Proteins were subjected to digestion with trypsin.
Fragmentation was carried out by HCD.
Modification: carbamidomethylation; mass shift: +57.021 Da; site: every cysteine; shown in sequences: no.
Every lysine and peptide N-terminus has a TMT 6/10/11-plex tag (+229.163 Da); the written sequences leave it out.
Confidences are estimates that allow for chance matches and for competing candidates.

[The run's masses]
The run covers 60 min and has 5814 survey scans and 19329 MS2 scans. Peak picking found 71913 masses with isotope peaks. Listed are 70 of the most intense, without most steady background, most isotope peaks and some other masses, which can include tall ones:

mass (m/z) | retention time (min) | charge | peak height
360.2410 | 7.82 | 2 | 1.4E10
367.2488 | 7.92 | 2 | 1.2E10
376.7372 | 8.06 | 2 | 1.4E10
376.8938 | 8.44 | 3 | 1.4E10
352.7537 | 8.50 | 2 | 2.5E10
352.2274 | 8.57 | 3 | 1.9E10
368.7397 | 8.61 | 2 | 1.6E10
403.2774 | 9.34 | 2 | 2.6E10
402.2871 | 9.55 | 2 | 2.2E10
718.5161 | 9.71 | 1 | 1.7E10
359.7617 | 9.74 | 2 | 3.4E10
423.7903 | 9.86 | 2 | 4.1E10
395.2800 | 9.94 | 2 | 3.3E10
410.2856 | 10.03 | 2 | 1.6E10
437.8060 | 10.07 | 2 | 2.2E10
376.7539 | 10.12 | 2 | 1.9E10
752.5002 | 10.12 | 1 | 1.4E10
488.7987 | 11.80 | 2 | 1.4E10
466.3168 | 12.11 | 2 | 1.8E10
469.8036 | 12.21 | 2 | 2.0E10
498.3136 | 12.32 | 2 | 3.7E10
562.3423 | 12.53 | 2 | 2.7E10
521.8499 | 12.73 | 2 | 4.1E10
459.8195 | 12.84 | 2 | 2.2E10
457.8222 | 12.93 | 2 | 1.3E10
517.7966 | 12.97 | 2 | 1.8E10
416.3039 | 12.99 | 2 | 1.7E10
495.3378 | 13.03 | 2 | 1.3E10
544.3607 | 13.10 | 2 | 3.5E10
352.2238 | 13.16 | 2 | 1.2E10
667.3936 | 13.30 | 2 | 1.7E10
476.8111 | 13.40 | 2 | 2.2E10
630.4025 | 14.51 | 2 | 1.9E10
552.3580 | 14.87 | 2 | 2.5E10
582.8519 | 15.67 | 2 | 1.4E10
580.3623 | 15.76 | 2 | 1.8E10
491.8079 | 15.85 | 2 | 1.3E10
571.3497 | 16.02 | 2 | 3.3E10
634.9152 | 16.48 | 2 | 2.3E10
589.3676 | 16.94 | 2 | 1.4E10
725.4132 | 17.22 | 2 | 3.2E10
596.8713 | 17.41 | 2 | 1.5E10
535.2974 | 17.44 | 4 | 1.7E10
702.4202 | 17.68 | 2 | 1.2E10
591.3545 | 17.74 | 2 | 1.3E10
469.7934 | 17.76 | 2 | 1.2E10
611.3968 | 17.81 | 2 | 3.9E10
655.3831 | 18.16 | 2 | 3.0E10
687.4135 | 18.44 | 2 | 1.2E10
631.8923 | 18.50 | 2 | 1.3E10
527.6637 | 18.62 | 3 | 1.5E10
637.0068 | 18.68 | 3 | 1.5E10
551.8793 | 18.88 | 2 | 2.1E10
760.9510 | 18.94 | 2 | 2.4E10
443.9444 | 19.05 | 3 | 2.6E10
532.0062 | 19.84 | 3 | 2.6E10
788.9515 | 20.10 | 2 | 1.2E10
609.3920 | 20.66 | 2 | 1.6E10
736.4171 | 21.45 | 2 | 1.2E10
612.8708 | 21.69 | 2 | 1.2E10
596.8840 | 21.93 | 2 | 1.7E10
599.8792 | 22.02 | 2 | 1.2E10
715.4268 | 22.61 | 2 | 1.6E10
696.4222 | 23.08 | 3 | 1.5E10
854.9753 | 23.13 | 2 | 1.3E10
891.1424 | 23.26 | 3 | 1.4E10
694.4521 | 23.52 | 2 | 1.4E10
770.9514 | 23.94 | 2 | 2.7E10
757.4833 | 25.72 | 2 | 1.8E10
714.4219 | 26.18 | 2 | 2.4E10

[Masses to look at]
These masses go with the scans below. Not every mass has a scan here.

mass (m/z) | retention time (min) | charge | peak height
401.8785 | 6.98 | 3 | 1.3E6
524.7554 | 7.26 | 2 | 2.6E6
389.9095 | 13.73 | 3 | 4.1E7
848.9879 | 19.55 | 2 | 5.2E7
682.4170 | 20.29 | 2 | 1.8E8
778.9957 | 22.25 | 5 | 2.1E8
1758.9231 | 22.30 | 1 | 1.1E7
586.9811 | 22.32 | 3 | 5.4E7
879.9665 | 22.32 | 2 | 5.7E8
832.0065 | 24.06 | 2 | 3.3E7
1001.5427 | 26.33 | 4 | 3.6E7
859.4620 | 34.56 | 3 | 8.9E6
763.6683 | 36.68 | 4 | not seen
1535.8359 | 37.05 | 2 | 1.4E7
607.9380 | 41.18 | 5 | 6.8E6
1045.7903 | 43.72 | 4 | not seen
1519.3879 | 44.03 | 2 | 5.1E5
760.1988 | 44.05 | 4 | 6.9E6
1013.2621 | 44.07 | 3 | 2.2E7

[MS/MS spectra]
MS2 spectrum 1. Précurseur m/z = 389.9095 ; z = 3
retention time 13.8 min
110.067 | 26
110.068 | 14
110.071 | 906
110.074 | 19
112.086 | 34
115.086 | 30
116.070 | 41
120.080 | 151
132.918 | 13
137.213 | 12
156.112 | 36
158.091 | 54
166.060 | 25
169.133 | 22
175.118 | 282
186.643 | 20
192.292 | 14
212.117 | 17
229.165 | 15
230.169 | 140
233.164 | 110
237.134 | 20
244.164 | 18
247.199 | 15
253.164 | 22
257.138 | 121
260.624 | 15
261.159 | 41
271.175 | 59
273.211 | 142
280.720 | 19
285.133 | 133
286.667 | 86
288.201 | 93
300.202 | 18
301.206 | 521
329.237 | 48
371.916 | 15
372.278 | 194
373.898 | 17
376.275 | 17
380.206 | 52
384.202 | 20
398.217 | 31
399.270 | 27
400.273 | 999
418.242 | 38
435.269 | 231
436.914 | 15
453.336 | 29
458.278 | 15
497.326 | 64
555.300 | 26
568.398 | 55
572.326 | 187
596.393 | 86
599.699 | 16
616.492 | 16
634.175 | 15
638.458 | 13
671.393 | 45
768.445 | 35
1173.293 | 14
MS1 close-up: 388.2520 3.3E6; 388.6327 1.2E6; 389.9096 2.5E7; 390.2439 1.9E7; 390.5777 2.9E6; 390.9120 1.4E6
Identified fragments: 400.273: b2 | 110.071: H immonium | 301.206: b1 | 175.118: y1 | 435.269: y3 | 372.278: a2 | 572.326: y4 | 120.080: F immonium | 273.211: a1 | 230.169: whole tag | 285.133: int HF | 257.138: int HF-CO | 233.164: int FI-CO | 288.201: y2 | 596.393: b4 | 286.667: y4 2+ | 497.326: b3 | 271.175: y2-NH3 | 568.398: a4 | 158.091: y1-NH3 | 671.393: y5 | 261.159: int FI | 418.242: y3-NH3 | 768.445: y6 | 112.086: R-NH3 immonium | 398.217: int HFI | 555.300: y4-NH3 | 237.134: int VH | 384.202: int VHF
ID: AVPVHFIR, very high, 99%

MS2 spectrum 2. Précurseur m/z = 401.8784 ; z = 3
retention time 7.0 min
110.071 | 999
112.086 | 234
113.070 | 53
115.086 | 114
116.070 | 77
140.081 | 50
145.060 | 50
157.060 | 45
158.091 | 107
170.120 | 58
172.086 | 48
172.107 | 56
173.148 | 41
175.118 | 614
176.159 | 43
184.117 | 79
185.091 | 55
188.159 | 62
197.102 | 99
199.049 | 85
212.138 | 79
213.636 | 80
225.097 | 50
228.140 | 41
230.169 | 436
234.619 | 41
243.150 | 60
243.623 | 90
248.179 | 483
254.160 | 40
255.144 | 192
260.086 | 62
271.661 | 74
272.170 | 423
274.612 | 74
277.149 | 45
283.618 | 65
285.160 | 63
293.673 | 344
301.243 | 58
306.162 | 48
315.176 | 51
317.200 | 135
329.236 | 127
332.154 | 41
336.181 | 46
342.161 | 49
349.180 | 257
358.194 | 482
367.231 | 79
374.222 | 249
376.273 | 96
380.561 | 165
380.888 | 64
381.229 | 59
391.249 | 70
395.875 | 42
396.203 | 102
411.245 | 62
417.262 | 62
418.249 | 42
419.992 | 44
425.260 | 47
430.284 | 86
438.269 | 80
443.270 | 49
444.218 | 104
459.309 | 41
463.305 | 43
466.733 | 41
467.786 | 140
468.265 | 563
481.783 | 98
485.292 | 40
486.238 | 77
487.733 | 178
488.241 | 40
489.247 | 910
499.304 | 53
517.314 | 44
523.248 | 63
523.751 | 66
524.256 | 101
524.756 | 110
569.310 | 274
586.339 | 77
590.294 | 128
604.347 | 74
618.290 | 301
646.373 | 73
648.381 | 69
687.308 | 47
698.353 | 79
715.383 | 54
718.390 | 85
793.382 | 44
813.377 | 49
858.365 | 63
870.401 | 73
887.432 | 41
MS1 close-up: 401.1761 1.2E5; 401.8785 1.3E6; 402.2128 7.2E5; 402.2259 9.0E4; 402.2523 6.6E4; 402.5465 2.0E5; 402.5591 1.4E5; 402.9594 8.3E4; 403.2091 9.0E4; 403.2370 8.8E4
Identified fragments: 489.247: b3 | 175.118: y1 | 468.265: y4-NH3 | 358.194: y6 2+ | 230.169: whole tag | 272.170: y2 | 293.673: y5 2+ | 618.290: b4 | 569.310: y5-NH3 | 374.222: b2 | 112.086: R-NH3 immonium | 255.144: y2-NH3 | 317.200: b1 | 590.294: a4 | 158.091: y1-NH3 | 444.218: y8 2+ | 396.203: prec-NH3 3+ | 698.353: y6-NH3 | 586.339: y5 | 870.401: y8-NH3 | 285.160: y5-NH3 2+ | 411.245: y3-NH3 | 243.150: y4 2+ | 715.383: y6 | 315.176: int TGR | 813.377: y7-NH3 | 395.875: prec-H2O 3+ | 466.733: b7 2+ | 887.432: y8 | 254.160: y2-H2O | 485.292: y4
ID: SGDETGRPR, very high, 99%

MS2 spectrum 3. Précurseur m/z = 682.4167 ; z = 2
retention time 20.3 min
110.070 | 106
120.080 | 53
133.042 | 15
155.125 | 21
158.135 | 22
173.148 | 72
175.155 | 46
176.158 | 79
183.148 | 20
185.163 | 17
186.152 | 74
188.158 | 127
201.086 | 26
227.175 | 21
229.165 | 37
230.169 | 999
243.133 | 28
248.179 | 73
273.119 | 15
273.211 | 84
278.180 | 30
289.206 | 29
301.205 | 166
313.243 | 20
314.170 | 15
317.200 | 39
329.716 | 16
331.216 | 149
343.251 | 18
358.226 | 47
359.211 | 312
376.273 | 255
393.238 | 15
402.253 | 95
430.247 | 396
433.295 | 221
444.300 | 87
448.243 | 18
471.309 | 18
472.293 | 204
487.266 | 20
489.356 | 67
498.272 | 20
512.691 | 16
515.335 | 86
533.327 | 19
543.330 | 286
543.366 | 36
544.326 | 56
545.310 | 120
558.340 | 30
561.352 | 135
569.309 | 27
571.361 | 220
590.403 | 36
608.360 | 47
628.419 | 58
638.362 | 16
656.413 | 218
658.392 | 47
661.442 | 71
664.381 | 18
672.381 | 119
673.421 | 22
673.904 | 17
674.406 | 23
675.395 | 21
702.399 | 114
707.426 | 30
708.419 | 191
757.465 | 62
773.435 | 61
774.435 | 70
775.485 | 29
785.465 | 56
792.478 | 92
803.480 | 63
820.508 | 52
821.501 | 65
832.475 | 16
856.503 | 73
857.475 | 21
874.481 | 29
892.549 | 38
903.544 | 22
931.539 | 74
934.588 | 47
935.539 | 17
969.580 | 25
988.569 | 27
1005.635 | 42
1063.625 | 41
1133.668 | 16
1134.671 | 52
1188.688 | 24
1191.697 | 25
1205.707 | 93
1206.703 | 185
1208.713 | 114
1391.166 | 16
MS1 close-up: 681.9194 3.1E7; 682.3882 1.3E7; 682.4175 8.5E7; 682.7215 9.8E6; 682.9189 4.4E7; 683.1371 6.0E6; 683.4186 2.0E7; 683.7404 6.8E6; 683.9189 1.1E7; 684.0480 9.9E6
Identified fragments: 230.169: whole tag | 430.247: b2 | 543.330: b3 | 376.273: y1 | 433.295: y2 | 656.413: b4 | 708.419: y4 | 301.205: b1 | 561.352: y3 | 402.253: a2 | 515.335: a3 | 273.211: a1 | 931.539: b6 | 821.501: y5 | 803.480: b5 | 628.419: a4 | 544.326: y3-NH3 | 785.465: b5-H2O | 120.080: F immonium | 934.588: y6 | 1063.625: y7 | 775.485: a5 | 988.569: b7 | 674.406: prec-NH3 2+ isotope | 903.544: a6 | 673.904: prec-NH3 2+
ID: AELLFQGK, very high, 99%

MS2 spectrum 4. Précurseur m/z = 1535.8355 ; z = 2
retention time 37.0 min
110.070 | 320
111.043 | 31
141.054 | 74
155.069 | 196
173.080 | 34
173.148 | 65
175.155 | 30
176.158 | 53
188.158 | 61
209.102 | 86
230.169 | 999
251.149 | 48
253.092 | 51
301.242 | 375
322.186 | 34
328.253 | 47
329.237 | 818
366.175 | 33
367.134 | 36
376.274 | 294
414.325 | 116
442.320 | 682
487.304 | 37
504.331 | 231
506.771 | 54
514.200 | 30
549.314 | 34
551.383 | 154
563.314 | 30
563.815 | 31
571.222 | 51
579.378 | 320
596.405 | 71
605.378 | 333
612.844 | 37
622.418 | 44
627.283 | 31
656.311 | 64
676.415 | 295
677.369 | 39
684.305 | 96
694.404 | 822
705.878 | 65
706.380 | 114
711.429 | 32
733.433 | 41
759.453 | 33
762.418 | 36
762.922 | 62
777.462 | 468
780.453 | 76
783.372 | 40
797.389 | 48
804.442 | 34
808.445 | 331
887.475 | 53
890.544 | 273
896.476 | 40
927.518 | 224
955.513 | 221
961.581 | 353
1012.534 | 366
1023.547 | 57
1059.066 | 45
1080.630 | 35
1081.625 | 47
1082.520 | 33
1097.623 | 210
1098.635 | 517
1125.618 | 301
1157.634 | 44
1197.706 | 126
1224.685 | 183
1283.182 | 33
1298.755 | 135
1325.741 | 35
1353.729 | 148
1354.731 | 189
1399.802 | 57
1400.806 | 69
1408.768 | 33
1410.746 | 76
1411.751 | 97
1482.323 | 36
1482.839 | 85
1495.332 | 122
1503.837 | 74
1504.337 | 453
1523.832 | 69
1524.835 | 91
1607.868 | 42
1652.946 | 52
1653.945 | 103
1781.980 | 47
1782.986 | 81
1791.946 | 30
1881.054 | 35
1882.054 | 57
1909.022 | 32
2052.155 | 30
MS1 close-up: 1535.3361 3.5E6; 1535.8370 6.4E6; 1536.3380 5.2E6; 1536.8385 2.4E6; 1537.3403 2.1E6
Identified fragments: 230.169: whole tag | 694.404: b4 | 329.237: b1 | 442.320: b2 | 1098.635: y8 | 777.462: y5 | 301.242: a1 | 1012.534: b7 | 961.581: y7 | 605.378: y3 | 808.445: b5 | 110.070: H immonium | 579.378: b3 | 1125.618: b8 | 676.415: y4 | 376.274: y1 | 890.544: y6 | 504.331: y2 | 927.518: a6 | 955.513: b6 | 1097.623: a8 | 1354.731: b10 isotope | 1224.685: b9 | 551.383: a3 | 1353.729: b10 | 1298.755: y10 | 1197.706: y9 | 414.325: a2 | 1653.945: y14-CH4SO isotope | 1411.751: b11 isotope | 1524.835: b12 isotope | 209.102: int HA | 1482.839: y12-CH4SO | 1782.986: y15-CH4SO isotope | 780.453: a5 | 1410.746: b11 | 1523.832: b12 | 1400.806: y11 isotope | 762.922: b12 2+ isotope | 1882.054: y16-CH4SO isotope | 1399.802: y11 | 1652.946: y14-CH4SO | 253.092: int HD | 251.149: int IH | 1081.625: y8-H2O isotope | 1781.980: y15-CH4SO | 487.304: y2-NH3 | 367.134: int HDN | 762.418: b12 2+ | 1080.630: y8-H2O | 1881.054: y16-CH4SO | 322.186: int HAI | 366.175: int IHD | 759.453: y5-H2O | 514.200: int HDNF
ID: VIHDNFGIVEGLM[+15.9949]TTVHAITATQK via the M+1 peak, very high, 99%

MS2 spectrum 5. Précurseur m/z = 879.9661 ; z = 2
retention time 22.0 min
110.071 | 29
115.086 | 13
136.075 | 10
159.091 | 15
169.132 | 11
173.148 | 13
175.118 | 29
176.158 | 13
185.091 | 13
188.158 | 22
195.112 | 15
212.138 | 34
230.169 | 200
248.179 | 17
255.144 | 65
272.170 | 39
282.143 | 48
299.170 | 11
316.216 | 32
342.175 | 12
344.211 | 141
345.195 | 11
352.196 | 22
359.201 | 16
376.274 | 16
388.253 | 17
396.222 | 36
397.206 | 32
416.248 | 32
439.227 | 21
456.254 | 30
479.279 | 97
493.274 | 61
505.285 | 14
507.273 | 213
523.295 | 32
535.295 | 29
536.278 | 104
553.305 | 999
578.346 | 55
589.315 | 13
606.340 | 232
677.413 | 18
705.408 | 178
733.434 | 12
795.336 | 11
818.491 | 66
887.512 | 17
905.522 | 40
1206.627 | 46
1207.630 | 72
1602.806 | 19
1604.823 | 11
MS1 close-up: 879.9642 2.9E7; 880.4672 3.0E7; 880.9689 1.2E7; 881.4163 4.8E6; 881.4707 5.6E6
Identified fragments: 553.305: y5 | 606.340: b3 | 507.273: b2 | 230.169: whole tag | 705.408: b4 | 344.211: b1 | 536.278: y5-NH3 | 479.279: a2 | 818.491: b5 | 255.144: y2-NH3 | 578.346: a3 | 282.143: int PPS | 1206.627: b8 | 905.522: b6 | 272.170: y2 | 316.216: a1 | 456.254: y4 | 175.118: y1 | 535.295: y5-H2O | 439.227: y4-NH3 | 677.413: a4 | 887.512: b6-H2O | 359.201: y3 | 159.091: W immonium | 195.112: int PP | 185.091: int PS | 589.315: b3-NH3 | 342.175: y3-NH3 | 136.075: Y immonium
ID: NYVVLSWDPPSPR, very high, 99%

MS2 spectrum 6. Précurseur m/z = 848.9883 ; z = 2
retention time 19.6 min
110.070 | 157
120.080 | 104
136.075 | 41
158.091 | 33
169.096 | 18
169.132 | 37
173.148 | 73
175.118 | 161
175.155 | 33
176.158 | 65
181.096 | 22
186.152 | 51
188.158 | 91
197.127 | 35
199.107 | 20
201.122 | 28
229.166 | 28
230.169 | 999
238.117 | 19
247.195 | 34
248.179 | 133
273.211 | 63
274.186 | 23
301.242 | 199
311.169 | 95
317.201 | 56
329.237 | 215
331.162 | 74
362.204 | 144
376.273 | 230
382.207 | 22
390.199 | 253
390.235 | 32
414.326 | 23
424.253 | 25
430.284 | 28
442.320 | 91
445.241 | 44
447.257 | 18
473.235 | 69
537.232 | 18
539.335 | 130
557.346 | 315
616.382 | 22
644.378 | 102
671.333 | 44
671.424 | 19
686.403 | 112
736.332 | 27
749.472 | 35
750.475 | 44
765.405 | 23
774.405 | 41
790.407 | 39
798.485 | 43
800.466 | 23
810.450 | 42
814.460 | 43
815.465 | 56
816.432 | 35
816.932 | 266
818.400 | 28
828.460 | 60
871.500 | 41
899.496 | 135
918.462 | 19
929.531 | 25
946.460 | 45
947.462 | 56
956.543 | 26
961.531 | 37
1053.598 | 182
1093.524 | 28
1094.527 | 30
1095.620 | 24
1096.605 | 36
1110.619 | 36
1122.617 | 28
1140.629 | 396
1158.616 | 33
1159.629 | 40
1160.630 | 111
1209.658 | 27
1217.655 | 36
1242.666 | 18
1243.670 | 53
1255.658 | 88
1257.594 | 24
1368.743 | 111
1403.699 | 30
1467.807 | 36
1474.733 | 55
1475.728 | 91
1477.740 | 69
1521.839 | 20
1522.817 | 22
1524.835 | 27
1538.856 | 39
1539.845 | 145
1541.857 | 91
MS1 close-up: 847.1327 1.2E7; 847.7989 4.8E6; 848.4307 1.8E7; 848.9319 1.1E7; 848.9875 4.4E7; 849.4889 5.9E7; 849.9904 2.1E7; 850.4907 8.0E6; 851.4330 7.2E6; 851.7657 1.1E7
Identified fragments: 230.169: whole tag | 1140.629: y11 | 557.346: b3 | 329.237: b1 | 301.242: a1 | 1053.598: y10 | 175.118: y1 | 899.496: b7 | 539.335: b3-H2O | 1368.743: y13 | 644.378: b4 | 311.169: int PVN | 442.320: b2 | 1255.658: y12 | 828.460: b6 | 798.485: y7 | 810.450: b6-H2O | 871.500: a7 | 158.091: y1-NH3 | 1122.617: y11-H2O | 1209.658: b10 | 956.543: y9 | 424.253: int PVNL | 1095.620: b9 | 414.326: a2 | 800.466: a6 | 274.186: y2 | 616.382: a4 | 382.207: int APVN
ID: VLDSPSAPVNLTVR, very high, 99%

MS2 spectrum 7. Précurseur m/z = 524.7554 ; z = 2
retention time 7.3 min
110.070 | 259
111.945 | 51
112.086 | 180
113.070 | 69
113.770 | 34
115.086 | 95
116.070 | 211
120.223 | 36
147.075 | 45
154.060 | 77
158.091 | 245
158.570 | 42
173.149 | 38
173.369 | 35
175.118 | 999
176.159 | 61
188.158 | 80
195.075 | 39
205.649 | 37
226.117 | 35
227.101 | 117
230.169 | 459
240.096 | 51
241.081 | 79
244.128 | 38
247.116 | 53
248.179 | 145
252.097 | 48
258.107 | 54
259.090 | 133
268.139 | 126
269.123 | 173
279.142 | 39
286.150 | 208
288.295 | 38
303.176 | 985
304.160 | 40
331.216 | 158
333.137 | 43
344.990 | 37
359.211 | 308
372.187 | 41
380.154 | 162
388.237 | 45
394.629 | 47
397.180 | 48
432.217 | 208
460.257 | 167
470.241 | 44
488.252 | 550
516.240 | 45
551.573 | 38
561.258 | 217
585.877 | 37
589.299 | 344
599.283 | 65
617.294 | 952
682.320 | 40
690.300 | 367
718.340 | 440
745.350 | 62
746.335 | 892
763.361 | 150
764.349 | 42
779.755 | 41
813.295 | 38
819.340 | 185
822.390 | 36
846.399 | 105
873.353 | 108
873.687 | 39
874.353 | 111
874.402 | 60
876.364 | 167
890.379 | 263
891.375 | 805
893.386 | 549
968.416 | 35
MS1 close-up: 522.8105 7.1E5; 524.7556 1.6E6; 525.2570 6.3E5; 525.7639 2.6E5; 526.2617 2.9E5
Identified fragments: 175.118: y1 | 303.176: y3 | 617.294: b3 | 746.335: b4 | 488.252: b2 | 230.169: whole tag | 718.340: a4 | 690.300: y6 | 589.299: a3 | 359.211: b1 | 158.091: y1-NH3 | 561.258: y5 | 432.217: y4 | 286.150: y3-NH3 | 112.086: R-NH3 immonium | 460.257: a2 | 331.216: a1 | 259.090: int EE | 241.081: int EE-H2O | 599.283: b3-H2O | 258.107: int EGA | 240.096: int EGA-H2O | 516.240: prec-NH3 2+ | 470.241: b2-H2O
ID: EEEEGAR, high, 90%

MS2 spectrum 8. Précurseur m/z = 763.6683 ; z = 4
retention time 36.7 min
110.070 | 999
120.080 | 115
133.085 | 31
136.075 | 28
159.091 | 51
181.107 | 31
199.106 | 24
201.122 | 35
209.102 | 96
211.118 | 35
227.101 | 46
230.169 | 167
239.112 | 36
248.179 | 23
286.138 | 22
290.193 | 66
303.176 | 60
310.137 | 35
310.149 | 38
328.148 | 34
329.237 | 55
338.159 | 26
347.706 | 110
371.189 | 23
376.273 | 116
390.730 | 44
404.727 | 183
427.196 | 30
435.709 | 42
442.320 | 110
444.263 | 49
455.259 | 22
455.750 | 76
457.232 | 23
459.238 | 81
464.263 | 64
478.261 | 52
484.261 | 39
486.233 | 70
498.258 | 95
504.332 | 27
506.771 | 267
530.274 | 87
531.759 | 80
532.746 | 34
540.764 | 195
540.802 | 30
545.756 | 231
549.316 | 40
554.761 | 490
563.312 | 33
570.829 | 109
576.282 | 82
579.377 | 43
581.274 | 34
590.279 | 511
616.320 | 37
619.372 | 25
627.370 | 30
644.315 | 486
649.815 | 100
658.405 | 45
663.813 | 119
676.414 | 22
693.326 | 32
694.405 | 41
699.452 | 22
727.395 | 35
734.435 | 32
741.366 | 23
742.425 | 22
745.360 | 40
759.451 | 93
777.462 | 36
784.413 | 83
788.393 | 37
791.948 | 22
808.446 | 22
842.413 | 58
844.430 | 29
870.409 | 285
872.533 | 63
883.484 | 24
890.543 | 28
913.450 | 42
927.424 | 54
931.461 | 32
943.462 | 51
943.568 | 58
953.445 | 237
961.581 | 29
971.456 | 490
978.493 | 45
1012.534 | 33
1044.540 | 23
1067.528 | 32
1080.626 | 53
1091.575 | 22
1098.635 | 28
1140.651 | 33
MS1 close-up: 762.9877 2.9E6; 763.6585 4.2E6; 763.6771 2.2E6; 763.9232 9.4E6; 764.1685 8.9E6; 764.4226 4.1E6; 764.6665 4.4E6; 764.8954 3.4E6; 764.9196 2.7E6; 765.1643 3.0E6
Identified fragments: no ion series assigned
ID: no confident match

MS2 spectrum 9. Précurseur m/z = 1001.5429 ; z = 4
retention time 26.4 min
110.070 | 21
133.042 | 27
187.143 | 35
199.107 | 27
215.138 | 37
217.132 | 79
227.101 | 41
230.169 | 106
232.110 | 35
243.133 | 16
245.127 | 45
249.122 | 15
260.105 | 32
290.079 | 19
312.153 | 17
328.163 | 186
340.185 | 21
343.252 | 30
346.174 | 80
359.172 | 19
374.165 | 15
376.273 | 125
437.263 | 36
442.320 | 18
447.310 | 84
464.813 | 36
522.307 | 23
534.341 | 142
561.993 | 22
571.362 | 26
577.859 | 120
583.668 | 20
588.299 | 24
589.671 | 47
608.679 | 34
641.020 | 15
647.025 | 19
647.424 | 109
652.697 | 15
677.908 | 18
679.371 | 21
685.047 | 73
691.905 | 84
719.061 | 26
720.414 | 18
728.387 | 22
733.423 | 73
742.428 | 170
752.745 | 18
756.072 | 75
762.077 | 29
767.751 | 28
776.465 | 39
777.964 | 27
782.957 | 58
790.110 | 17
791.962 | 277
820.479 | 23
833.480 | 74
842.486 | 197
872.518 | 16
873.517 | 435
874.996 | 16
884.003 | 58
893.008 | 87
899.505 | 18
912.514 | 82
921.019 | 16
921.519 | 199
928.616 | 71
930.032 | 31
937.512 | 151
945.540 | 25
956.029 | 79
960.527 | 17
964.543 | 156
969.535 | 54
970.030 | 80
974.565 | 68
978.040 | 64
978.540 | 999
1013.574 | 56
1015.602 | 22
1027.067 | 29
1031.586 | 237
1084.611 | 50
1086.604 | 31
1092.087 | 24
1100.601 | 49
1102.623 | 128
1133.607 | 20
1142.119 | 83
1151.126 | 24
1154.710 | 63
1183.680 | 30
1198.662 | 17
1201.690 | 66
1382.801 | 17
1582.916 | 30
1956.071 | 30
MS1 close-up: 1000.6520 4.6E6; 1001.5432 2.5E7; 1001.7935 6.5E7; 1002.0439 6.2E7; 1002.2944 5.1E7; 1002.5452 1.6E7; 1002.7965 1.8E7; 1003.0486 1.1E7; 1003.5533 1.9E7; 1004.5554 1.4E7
Identified fragments: 978.540: b14 2+ | 873.517: y6 | 791.962: b10 2+ | 1031.586: y8 | 921.519: b13 2+ | 842.486: b11 2+ | 328.163: int PFT-H2O | 742.428: b9 2+ | 534.341: y3 | 1102.623: y9 | 376.273: y1 | 577.859: b6 2+ | 647.424: y4 | 230.169: whole tag | 893.008: b12 2+ | 691.905: b8 2+ | 447.310: y2 | 1142.119: b17-H2O 2+ | 912.514: b13-H2O 2+ | 970.030: b14-NH3 2+ | 346.174: int PFT | 217.132: int PF-CO | 833.480: b11-H2O 2+ | 733.423: b9-H2O 2+ | 928.616: b4 | 974.565: y7 | 1201.690: y10 | 1154.710: b6 | 782.957: b10-H2O 2+ | 884.003: b12-H2O 2+ | 1013.574: y8-H2O | 969.535: b14-H2O 2+ | 1084.611: y9-H2O | 1100.601: b16 2+ | 245.127: int PF | 227.101: int PE | 776.465: y5 | 215.138: int TL | 437.263: y6 2+ | 464.813: b4 2+ | 187.143: int TL-CO | 232.110: int CV-CO | 260.105: int CV | 1956.071: b14 | 343.252: b1 | 1183.680: y10-H2O | 1582.916: b10 | 1027.067: b15 2+ | 133.042: C(cam) immonium | 199.107: int TP | 571.362: b3 | 1151.126: b17 2+ | 588.299: int PFTLE | 1092.087: b16-NH3 2+ | 340.185: int PEL | 359.172: int CVV | 290.079: int EC | 442.320: b2 | 1382.801: b8 | 1198.662: b18-H2O 2+ | 243.133: int LE | 374.165: int TTGN | 249.122: int FT
ID: IVEKPEPMTVTTGNPFTLECVVAGTPELSAK, very high, 99%

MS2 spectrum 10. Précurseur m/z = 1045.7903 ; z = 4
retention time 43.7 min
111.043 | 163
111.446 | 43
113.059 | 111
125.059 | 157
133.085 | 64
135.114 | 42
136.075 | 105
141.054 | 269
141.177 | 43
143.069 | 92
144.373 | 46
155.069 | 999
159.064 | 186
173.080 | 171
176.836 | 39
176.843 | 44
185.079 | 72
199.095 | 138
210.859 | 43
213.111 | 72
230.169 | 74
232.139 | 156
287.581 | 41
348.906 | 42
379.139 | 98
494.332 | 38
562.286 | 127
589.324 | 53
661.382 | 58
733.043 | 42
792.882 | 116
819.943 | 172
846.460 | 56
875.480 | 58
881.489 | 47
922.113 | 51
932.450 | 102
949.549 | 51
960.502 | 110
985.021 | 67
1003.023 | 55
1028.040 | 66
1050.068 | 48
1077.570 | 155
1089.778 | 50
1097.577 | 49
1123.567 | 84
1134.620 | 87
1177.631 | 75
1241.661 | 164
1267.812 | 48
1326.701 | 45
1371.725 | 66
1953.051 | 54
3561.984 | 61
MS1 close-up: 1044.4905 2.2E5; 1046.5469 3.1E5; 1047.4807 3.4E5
Identified fragments: 819.943: y16 2+ | 1241.661: y24 2+ | 232.139: y2 | 1077.570: y21 2+ | 960.502: b7 | 136.075: Y immonium | 1123.567: b8 | 1177.631: y23 2+ | 230.169: whole tag | 1028.040: y20 2+ | 1371.725: y26 2+ | 661.382: b4 | 846.460: b6
ID: VFQGNANYAENFIQSIVSTVEPALRQEATLVVGGDGR via the M+1 peak, high, 90%

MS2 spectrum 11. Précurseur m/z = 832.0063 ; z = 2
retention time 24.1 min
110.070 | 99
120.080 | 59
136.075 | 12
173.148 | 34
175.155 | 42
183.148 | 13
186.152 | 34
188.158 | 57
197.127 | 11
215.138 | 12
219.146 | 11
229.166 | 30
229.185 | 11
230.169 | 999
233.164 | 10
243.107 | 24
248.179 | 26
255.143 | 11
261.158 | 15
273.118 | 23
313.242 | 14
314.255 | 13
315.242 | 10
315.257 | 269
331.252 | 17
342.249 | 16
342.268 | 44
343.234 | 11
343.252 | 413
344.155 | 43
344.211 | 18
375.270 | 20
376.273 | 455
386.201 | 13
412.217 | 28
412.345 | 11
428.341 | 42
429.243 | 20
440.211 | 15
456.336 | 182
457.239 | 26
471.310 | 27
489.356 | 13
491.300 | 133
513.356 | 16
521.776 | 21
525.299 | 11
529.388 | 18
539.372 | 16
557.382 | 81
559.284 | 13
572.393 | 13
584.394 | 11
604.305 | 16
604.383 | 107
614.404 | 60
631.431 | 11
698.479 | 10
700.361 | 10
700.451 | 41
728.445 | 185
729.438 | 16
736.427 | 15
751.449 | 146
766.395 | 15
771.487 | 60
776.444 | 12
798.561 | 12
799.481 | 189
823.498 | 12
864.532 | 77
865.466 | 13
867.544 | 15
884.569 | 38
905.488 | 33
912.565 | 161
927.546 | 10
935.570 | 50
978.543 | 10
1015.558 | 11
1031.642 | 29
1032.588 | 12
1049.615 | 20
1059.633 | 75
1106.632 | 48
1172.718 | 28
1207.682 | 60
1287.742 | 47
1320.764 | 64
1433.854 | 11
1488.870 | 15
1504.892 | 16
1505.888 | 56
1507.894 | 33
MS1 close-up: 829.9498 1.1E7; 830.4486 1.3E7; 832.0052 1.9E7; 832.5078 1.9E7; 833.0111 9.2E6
Identified fragments: 230.169: whole tag | 376.273: y1 | 343.252: b1 | 315.257: a1 | 799.481: b6 | 728.445: b5 | 456.336: b2 | 912.565: b7 | 751.449: y4 | 491.300: y2 | 604.383: y3 | 557.382: b3 | 864.532: y5 | 1059.633: b8 | 1320.764: y10 | 771.487: a6 | 614.404: b4 | 1207.682: y9 | 120.080: F immonium | 935.570: y6 | 1106.632: y8 | 1287.742: b10 | 344.155: int TGNA | 428.341: a2 | 700.451: a5 | 884.569: a7 | 1031.642: a8 | 1172.718: b9 | 243.107: int GNA | 273.118: int TGN | 1049.615: y7 | 529.388: a3 | 539.372: b3-H2O | 261.158: int LF | 386.201: int ITGN | 215.138: int IT | 1032.588: y7-NH3 | 823.498: prec-NH3 2+ | 197.127: int IT-H2O | 233.164: int LF-CO
ID: IITGNALFIDK, very high, 99%

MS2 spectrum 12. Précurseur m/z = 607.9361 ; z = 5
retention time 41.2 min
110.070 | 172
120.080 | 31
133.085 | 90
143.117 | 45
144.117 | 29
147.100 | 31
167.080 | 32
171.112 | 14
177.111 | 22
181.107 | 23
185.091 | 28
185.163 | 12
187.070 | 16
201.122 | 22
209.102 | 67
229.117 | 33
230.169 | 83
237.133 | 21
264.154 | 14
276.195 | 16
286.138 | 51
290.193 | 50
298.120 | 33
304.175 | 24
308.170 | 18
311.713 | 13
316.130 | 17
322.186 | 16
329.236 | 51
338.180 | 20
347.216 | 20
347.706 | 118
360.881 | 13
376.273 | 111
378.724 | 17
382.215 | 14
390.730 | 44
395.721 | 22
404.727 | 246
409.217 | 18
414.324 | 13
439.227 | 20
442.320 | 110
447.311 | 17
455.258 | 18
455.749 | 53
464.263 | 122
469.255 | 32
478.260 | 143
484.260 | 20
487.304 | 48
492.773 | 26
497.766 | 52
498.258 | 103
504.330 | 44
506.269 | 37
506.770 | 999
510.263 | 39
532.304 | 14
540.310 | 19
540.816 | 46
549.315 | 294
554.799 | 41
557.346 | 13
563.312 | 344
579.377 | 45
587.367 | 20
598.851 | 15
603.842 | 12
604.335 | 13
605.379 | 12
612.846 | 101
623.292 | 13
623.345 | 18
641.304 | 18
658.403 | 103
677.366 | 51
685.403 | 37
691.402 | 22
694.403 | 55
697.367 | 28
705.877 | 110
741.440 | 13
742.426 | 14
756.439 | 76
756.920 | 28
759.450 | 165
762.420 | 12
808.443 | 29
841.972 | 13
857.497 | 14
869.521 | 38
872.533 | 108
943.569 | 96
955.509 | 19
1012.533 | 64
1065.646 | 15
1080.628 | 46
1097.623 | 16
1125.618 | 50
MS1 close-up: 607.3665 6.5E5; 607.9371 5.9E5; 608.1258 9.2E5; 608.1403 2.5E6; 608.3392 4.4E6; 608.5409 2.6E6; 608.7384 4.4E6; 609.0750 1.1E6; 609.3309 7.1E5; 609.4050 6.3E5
Identified fragments: 506.770: b7 2+ | 563.312: b8 2+ | 404.727: b5 2+ | 110.070: H immonium | 759.450: y5 | 478.260: b6 2+ | 347.706: b4 2+ | 376.273: y1 | 442.320: b2 | 705.877: b11 2+ | 872.533: y6 | 498.258: b7-NH3 2+ | 658.403: y4 | 612.846: b9 2+ | 943.569: y7 | 230.169: whole tag | 209.102: int HA | 1012.533: b7 | 694.403: b4 | 497.766: b7-H2O 2+ | 677.366: b10 2+ | 286.138: int VEG | 329.236: b1 | 1125.618: b8 | 290.193: b3 2+ | 487.304: y2-NH3 | 1080.628: y8 | 540.816: y8 2+ | 579.377: b3 | 143.117: int GI-CO | 504.330: y2 | 554.799: b8-NH3 2+ | 229.117: int VE | 469.255: b6-H2O 2+ | 120.080: F immonium | 808.443: b5 | 697.367: b11-NH3 2+ | 756.920: y12 2+ | 181.107: int HA-CO | 395.721: b5-H2O 2+ | 201.122: int TV | 691.402: y11 2+ | 237.133: int VH | 587.367: y3 | 439.227: int TTVH | 338.180: int TVH | 955.509: b6 | 409.217: int TVHA | 308.170: int VHA | 1097.623: a8 | 322.186: int HAI | 187.070: int EG | 532.304: y8-NH3 2+ | 171.112: int GI | 742.426: y5-NH3 | 741.440: y5-H2O | 841.972: y14 2+ | 604.335: prec-H2O 5+ | 414.324: a2 | 360.881: y8 3+ | 603.842: b9-H2O 2+ | 762.420: b12 2+
ID: VIHDNFGIVEGLMTTVHAITAT[-18.0106]QK, low, 55%; or VIHDNFGIVEGLMTTVHAIT[-18.0106]ATQK, very low, 25%
The site of the modification is ambiguous.

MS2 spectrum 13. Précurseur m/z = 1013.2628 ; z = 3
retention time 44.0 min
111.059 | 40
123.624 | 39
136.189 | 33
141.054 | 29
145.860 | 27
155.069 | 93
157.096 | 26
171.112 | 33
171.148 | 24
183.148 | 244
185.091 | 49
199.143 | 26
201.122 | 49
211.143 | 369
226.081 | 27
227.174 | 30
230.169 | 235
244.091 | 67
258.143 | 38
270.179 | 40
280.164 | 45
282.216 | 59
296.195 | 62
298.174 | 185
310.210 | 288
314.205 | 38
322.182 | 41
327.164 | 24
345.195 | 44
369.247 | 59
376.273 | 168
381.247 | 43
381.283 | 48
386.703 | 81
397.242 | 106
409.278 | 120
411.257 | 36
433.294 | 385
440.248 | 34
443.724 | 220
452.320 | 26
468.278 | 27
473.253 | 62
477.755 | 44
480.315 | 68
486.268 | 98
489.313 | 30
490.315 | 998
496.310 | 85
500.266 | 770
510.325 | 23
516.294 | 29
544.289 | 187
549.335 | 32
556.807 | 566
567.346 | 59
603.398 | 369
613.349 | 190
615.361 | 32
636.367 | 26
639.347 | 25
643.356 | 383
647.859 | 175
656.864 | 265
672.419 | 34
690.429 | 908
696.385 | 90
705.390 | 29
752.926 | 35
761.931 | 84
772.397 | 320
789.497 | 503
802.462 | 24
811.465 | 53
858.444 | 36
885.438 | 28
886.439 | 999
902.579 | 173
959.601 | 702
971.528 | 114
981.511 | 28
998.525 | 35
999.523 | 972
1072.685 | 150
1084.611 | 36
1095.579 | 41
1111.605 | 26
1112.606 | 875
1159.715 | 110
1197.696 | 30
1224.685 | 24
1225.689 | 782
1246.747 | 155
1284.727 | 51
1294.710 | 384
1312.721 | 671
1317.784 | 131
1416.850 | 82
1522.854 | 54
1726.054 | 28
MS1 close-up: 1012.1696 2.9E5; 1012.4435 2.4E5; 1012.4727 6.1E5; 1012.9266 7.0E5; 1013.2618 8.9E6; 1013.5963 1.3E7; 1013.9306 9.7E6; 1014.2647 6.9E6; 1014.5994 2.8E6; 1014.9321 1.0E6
Identified fragments: 886.439: b6 | 490.315: y3 | 999.523: b7 | 690.429: y5 | 1112.606: b8 | 1225.689: b9 | 959.601: y8 | 1312.721: b10 | 789.497: y6 | 433.294: y2 | 1294.710: b10-H2O | 643.356: b4 | 211.143: int PL | 603.398: y4 | 772.397: b5 | 310.210: int PLV | 183.148: int PL-CO | 230.169: whole tag | 544.289: b3 | 298.174: int LSP | 902.579: y7 | 376.273: y1 | 1246.747: y11 | 1072.685: y9 | 1317.784: y12 | 409.278: int PLVV | 971.528: a7 | 1159.715: y10 | 397.242: int SPLV | 1416.850: y13 | 480.315: int PLVVA | 244.091: int EN | 296.195: int LLS-H2O | 473.253: b2 | 567.346: int PLVVAS | 1522.854: b12 | 1284.727: a10 | 201.122: int LS | 185.091: int SP | 280.164: int LSP-H2O | 345.195: b1 | 1095.579: b8-NH3 | 270.179: int VVA | 258.143: int VAS | 314.205: int LLS | 411.257: int LLSP | 858.444: a6 | 1084.611: a8 | 672.419: y5-H2O | 171.112: int AV | 615.361: y11-NH3 2+ | 1197.696: a9 | 227.174: int IL | 516.294: a3 | 981.511: b7-H2O | 1726.054: y16 | 226.081: int EN-H2O | 157.096: int SP-CO | 199.143: int VV | 171.148: int VV-CO
ID: DQAVENILLSPLVVASSLGLVSLGGK, very high, 99%

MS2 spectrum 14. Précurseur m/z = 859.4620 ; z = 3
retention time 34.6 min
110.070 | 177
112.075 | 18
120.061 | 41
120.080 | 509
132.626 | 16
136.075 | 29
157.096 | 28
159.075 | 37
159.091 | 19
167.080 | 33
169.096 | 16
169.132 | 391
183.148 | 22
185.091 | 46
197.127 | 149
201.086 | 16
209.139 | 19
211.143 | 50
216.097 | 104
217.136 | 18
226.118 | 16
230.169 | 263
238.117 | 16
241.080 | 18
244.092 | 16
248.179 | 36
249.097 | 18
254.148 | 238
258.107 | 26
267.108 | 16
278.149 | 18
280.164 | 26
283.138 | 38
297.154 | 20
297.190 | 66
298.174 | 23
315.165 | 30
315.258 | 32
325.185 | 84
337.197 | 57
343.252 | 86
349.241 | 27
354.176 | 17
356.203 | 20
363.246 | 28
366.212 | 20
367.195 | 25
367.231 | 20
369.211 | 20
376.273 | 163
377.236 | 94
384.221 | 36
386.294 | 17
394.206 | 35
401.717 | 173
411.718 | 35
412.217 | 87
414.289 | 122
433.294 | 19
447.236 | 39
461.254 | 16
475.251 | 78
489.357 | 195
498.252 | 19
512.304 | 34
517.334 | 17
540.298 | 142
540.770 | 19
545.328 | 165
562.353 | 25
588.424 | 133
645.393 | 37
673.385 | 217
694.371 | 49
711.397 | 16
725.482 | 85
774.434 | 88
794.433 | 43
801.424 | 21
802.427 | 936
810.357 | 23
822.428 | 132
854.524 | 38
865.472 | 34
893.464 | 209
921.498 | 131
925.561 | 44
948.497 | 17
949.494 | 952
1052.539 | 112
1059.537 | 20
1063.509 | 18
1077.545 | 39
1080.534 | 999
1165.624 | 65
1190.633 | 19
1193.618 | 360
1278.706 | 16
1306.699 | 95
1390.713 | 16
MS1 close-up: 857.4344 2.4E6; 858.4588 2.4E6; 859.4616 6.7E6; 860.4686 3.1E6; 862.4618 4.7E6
Identified fragments: 120.080: F immonium | 230.169: whole tag | 893.464: b6 | 489.357: y2 | 110.070: H immonium | 376.273: y1 | 540.298: b2 | 588.424: y3 | 822.428: b5 | 377.236: b1 | 725.482: y4 | 694.371: b4 | 925.561: y6 | 794.433: a5 | 1077.545: b8 | 283.138: int PGQ | 854.524: y5 | 512.304: a2 | 865.472: a6 | 136.075: Y immonium | 363.246: y4 2+ | 349.241: a1 | 280.164: int PSL-H2O | 298.174: int PSL | 369.211: int APSL | 297.154: int QAP | 1059.537: b8-H2O | 1190.633: b9 | 498.252: int PSLAE | 354.176: int PGQA | 1390.713: b11
ID: FYPGQAPSLAENFAEHVLK, very high, 99%

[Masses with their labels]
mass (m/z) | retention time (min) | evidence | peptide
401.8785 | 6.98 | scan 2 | SGDETGRPR
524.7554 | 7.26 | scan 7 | EEEEGAR
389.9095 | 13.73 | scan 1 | AVPVHFIR
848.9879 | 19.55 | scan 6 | VLDSPSAPVNLTVR
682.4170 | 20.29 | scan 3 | AELLFQGK
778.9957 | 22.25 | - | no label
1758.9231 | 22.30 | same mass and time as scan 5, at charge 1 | NYVVLSWDPPSPR
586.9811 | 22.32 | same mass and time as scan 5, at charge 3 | NYVVLSWDPPSPR
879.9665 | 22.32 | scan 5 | NYVVLSWDPPSPR
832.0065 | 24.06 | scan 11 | IITGNALFIDK
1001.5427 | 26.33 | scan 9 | IVEKPEPMTVTTGNPFTLECVVAGTPELSAK
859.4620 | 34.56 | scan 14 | FYPGQAPSLAENFAEHVLK
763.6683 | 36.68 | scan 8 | no label
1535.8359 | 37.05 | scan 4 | VIHDNFGIVEGLM[+15.9949]TTVHAITATQK via the M+1 peak
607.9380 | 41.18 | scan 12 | VIHDNFGIVEGLMTTVHAITAT[-18.0106]QK (site uncertain)
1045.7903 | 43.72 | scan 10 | VFQGNANYAENFIQSIVSTVEPALRQEATLVVGGDGR via the M+1 peak
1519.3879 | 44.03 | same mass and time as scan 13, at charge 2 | DQAVENILLSPLVVASSLGLVSLGGK
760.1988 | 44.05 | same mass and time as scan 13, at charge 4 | DQAVENILLSPLVVASSLGLVSLGGK
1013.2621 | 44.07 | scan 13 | DQAVENILLSPLVVASSLGLVSLGGK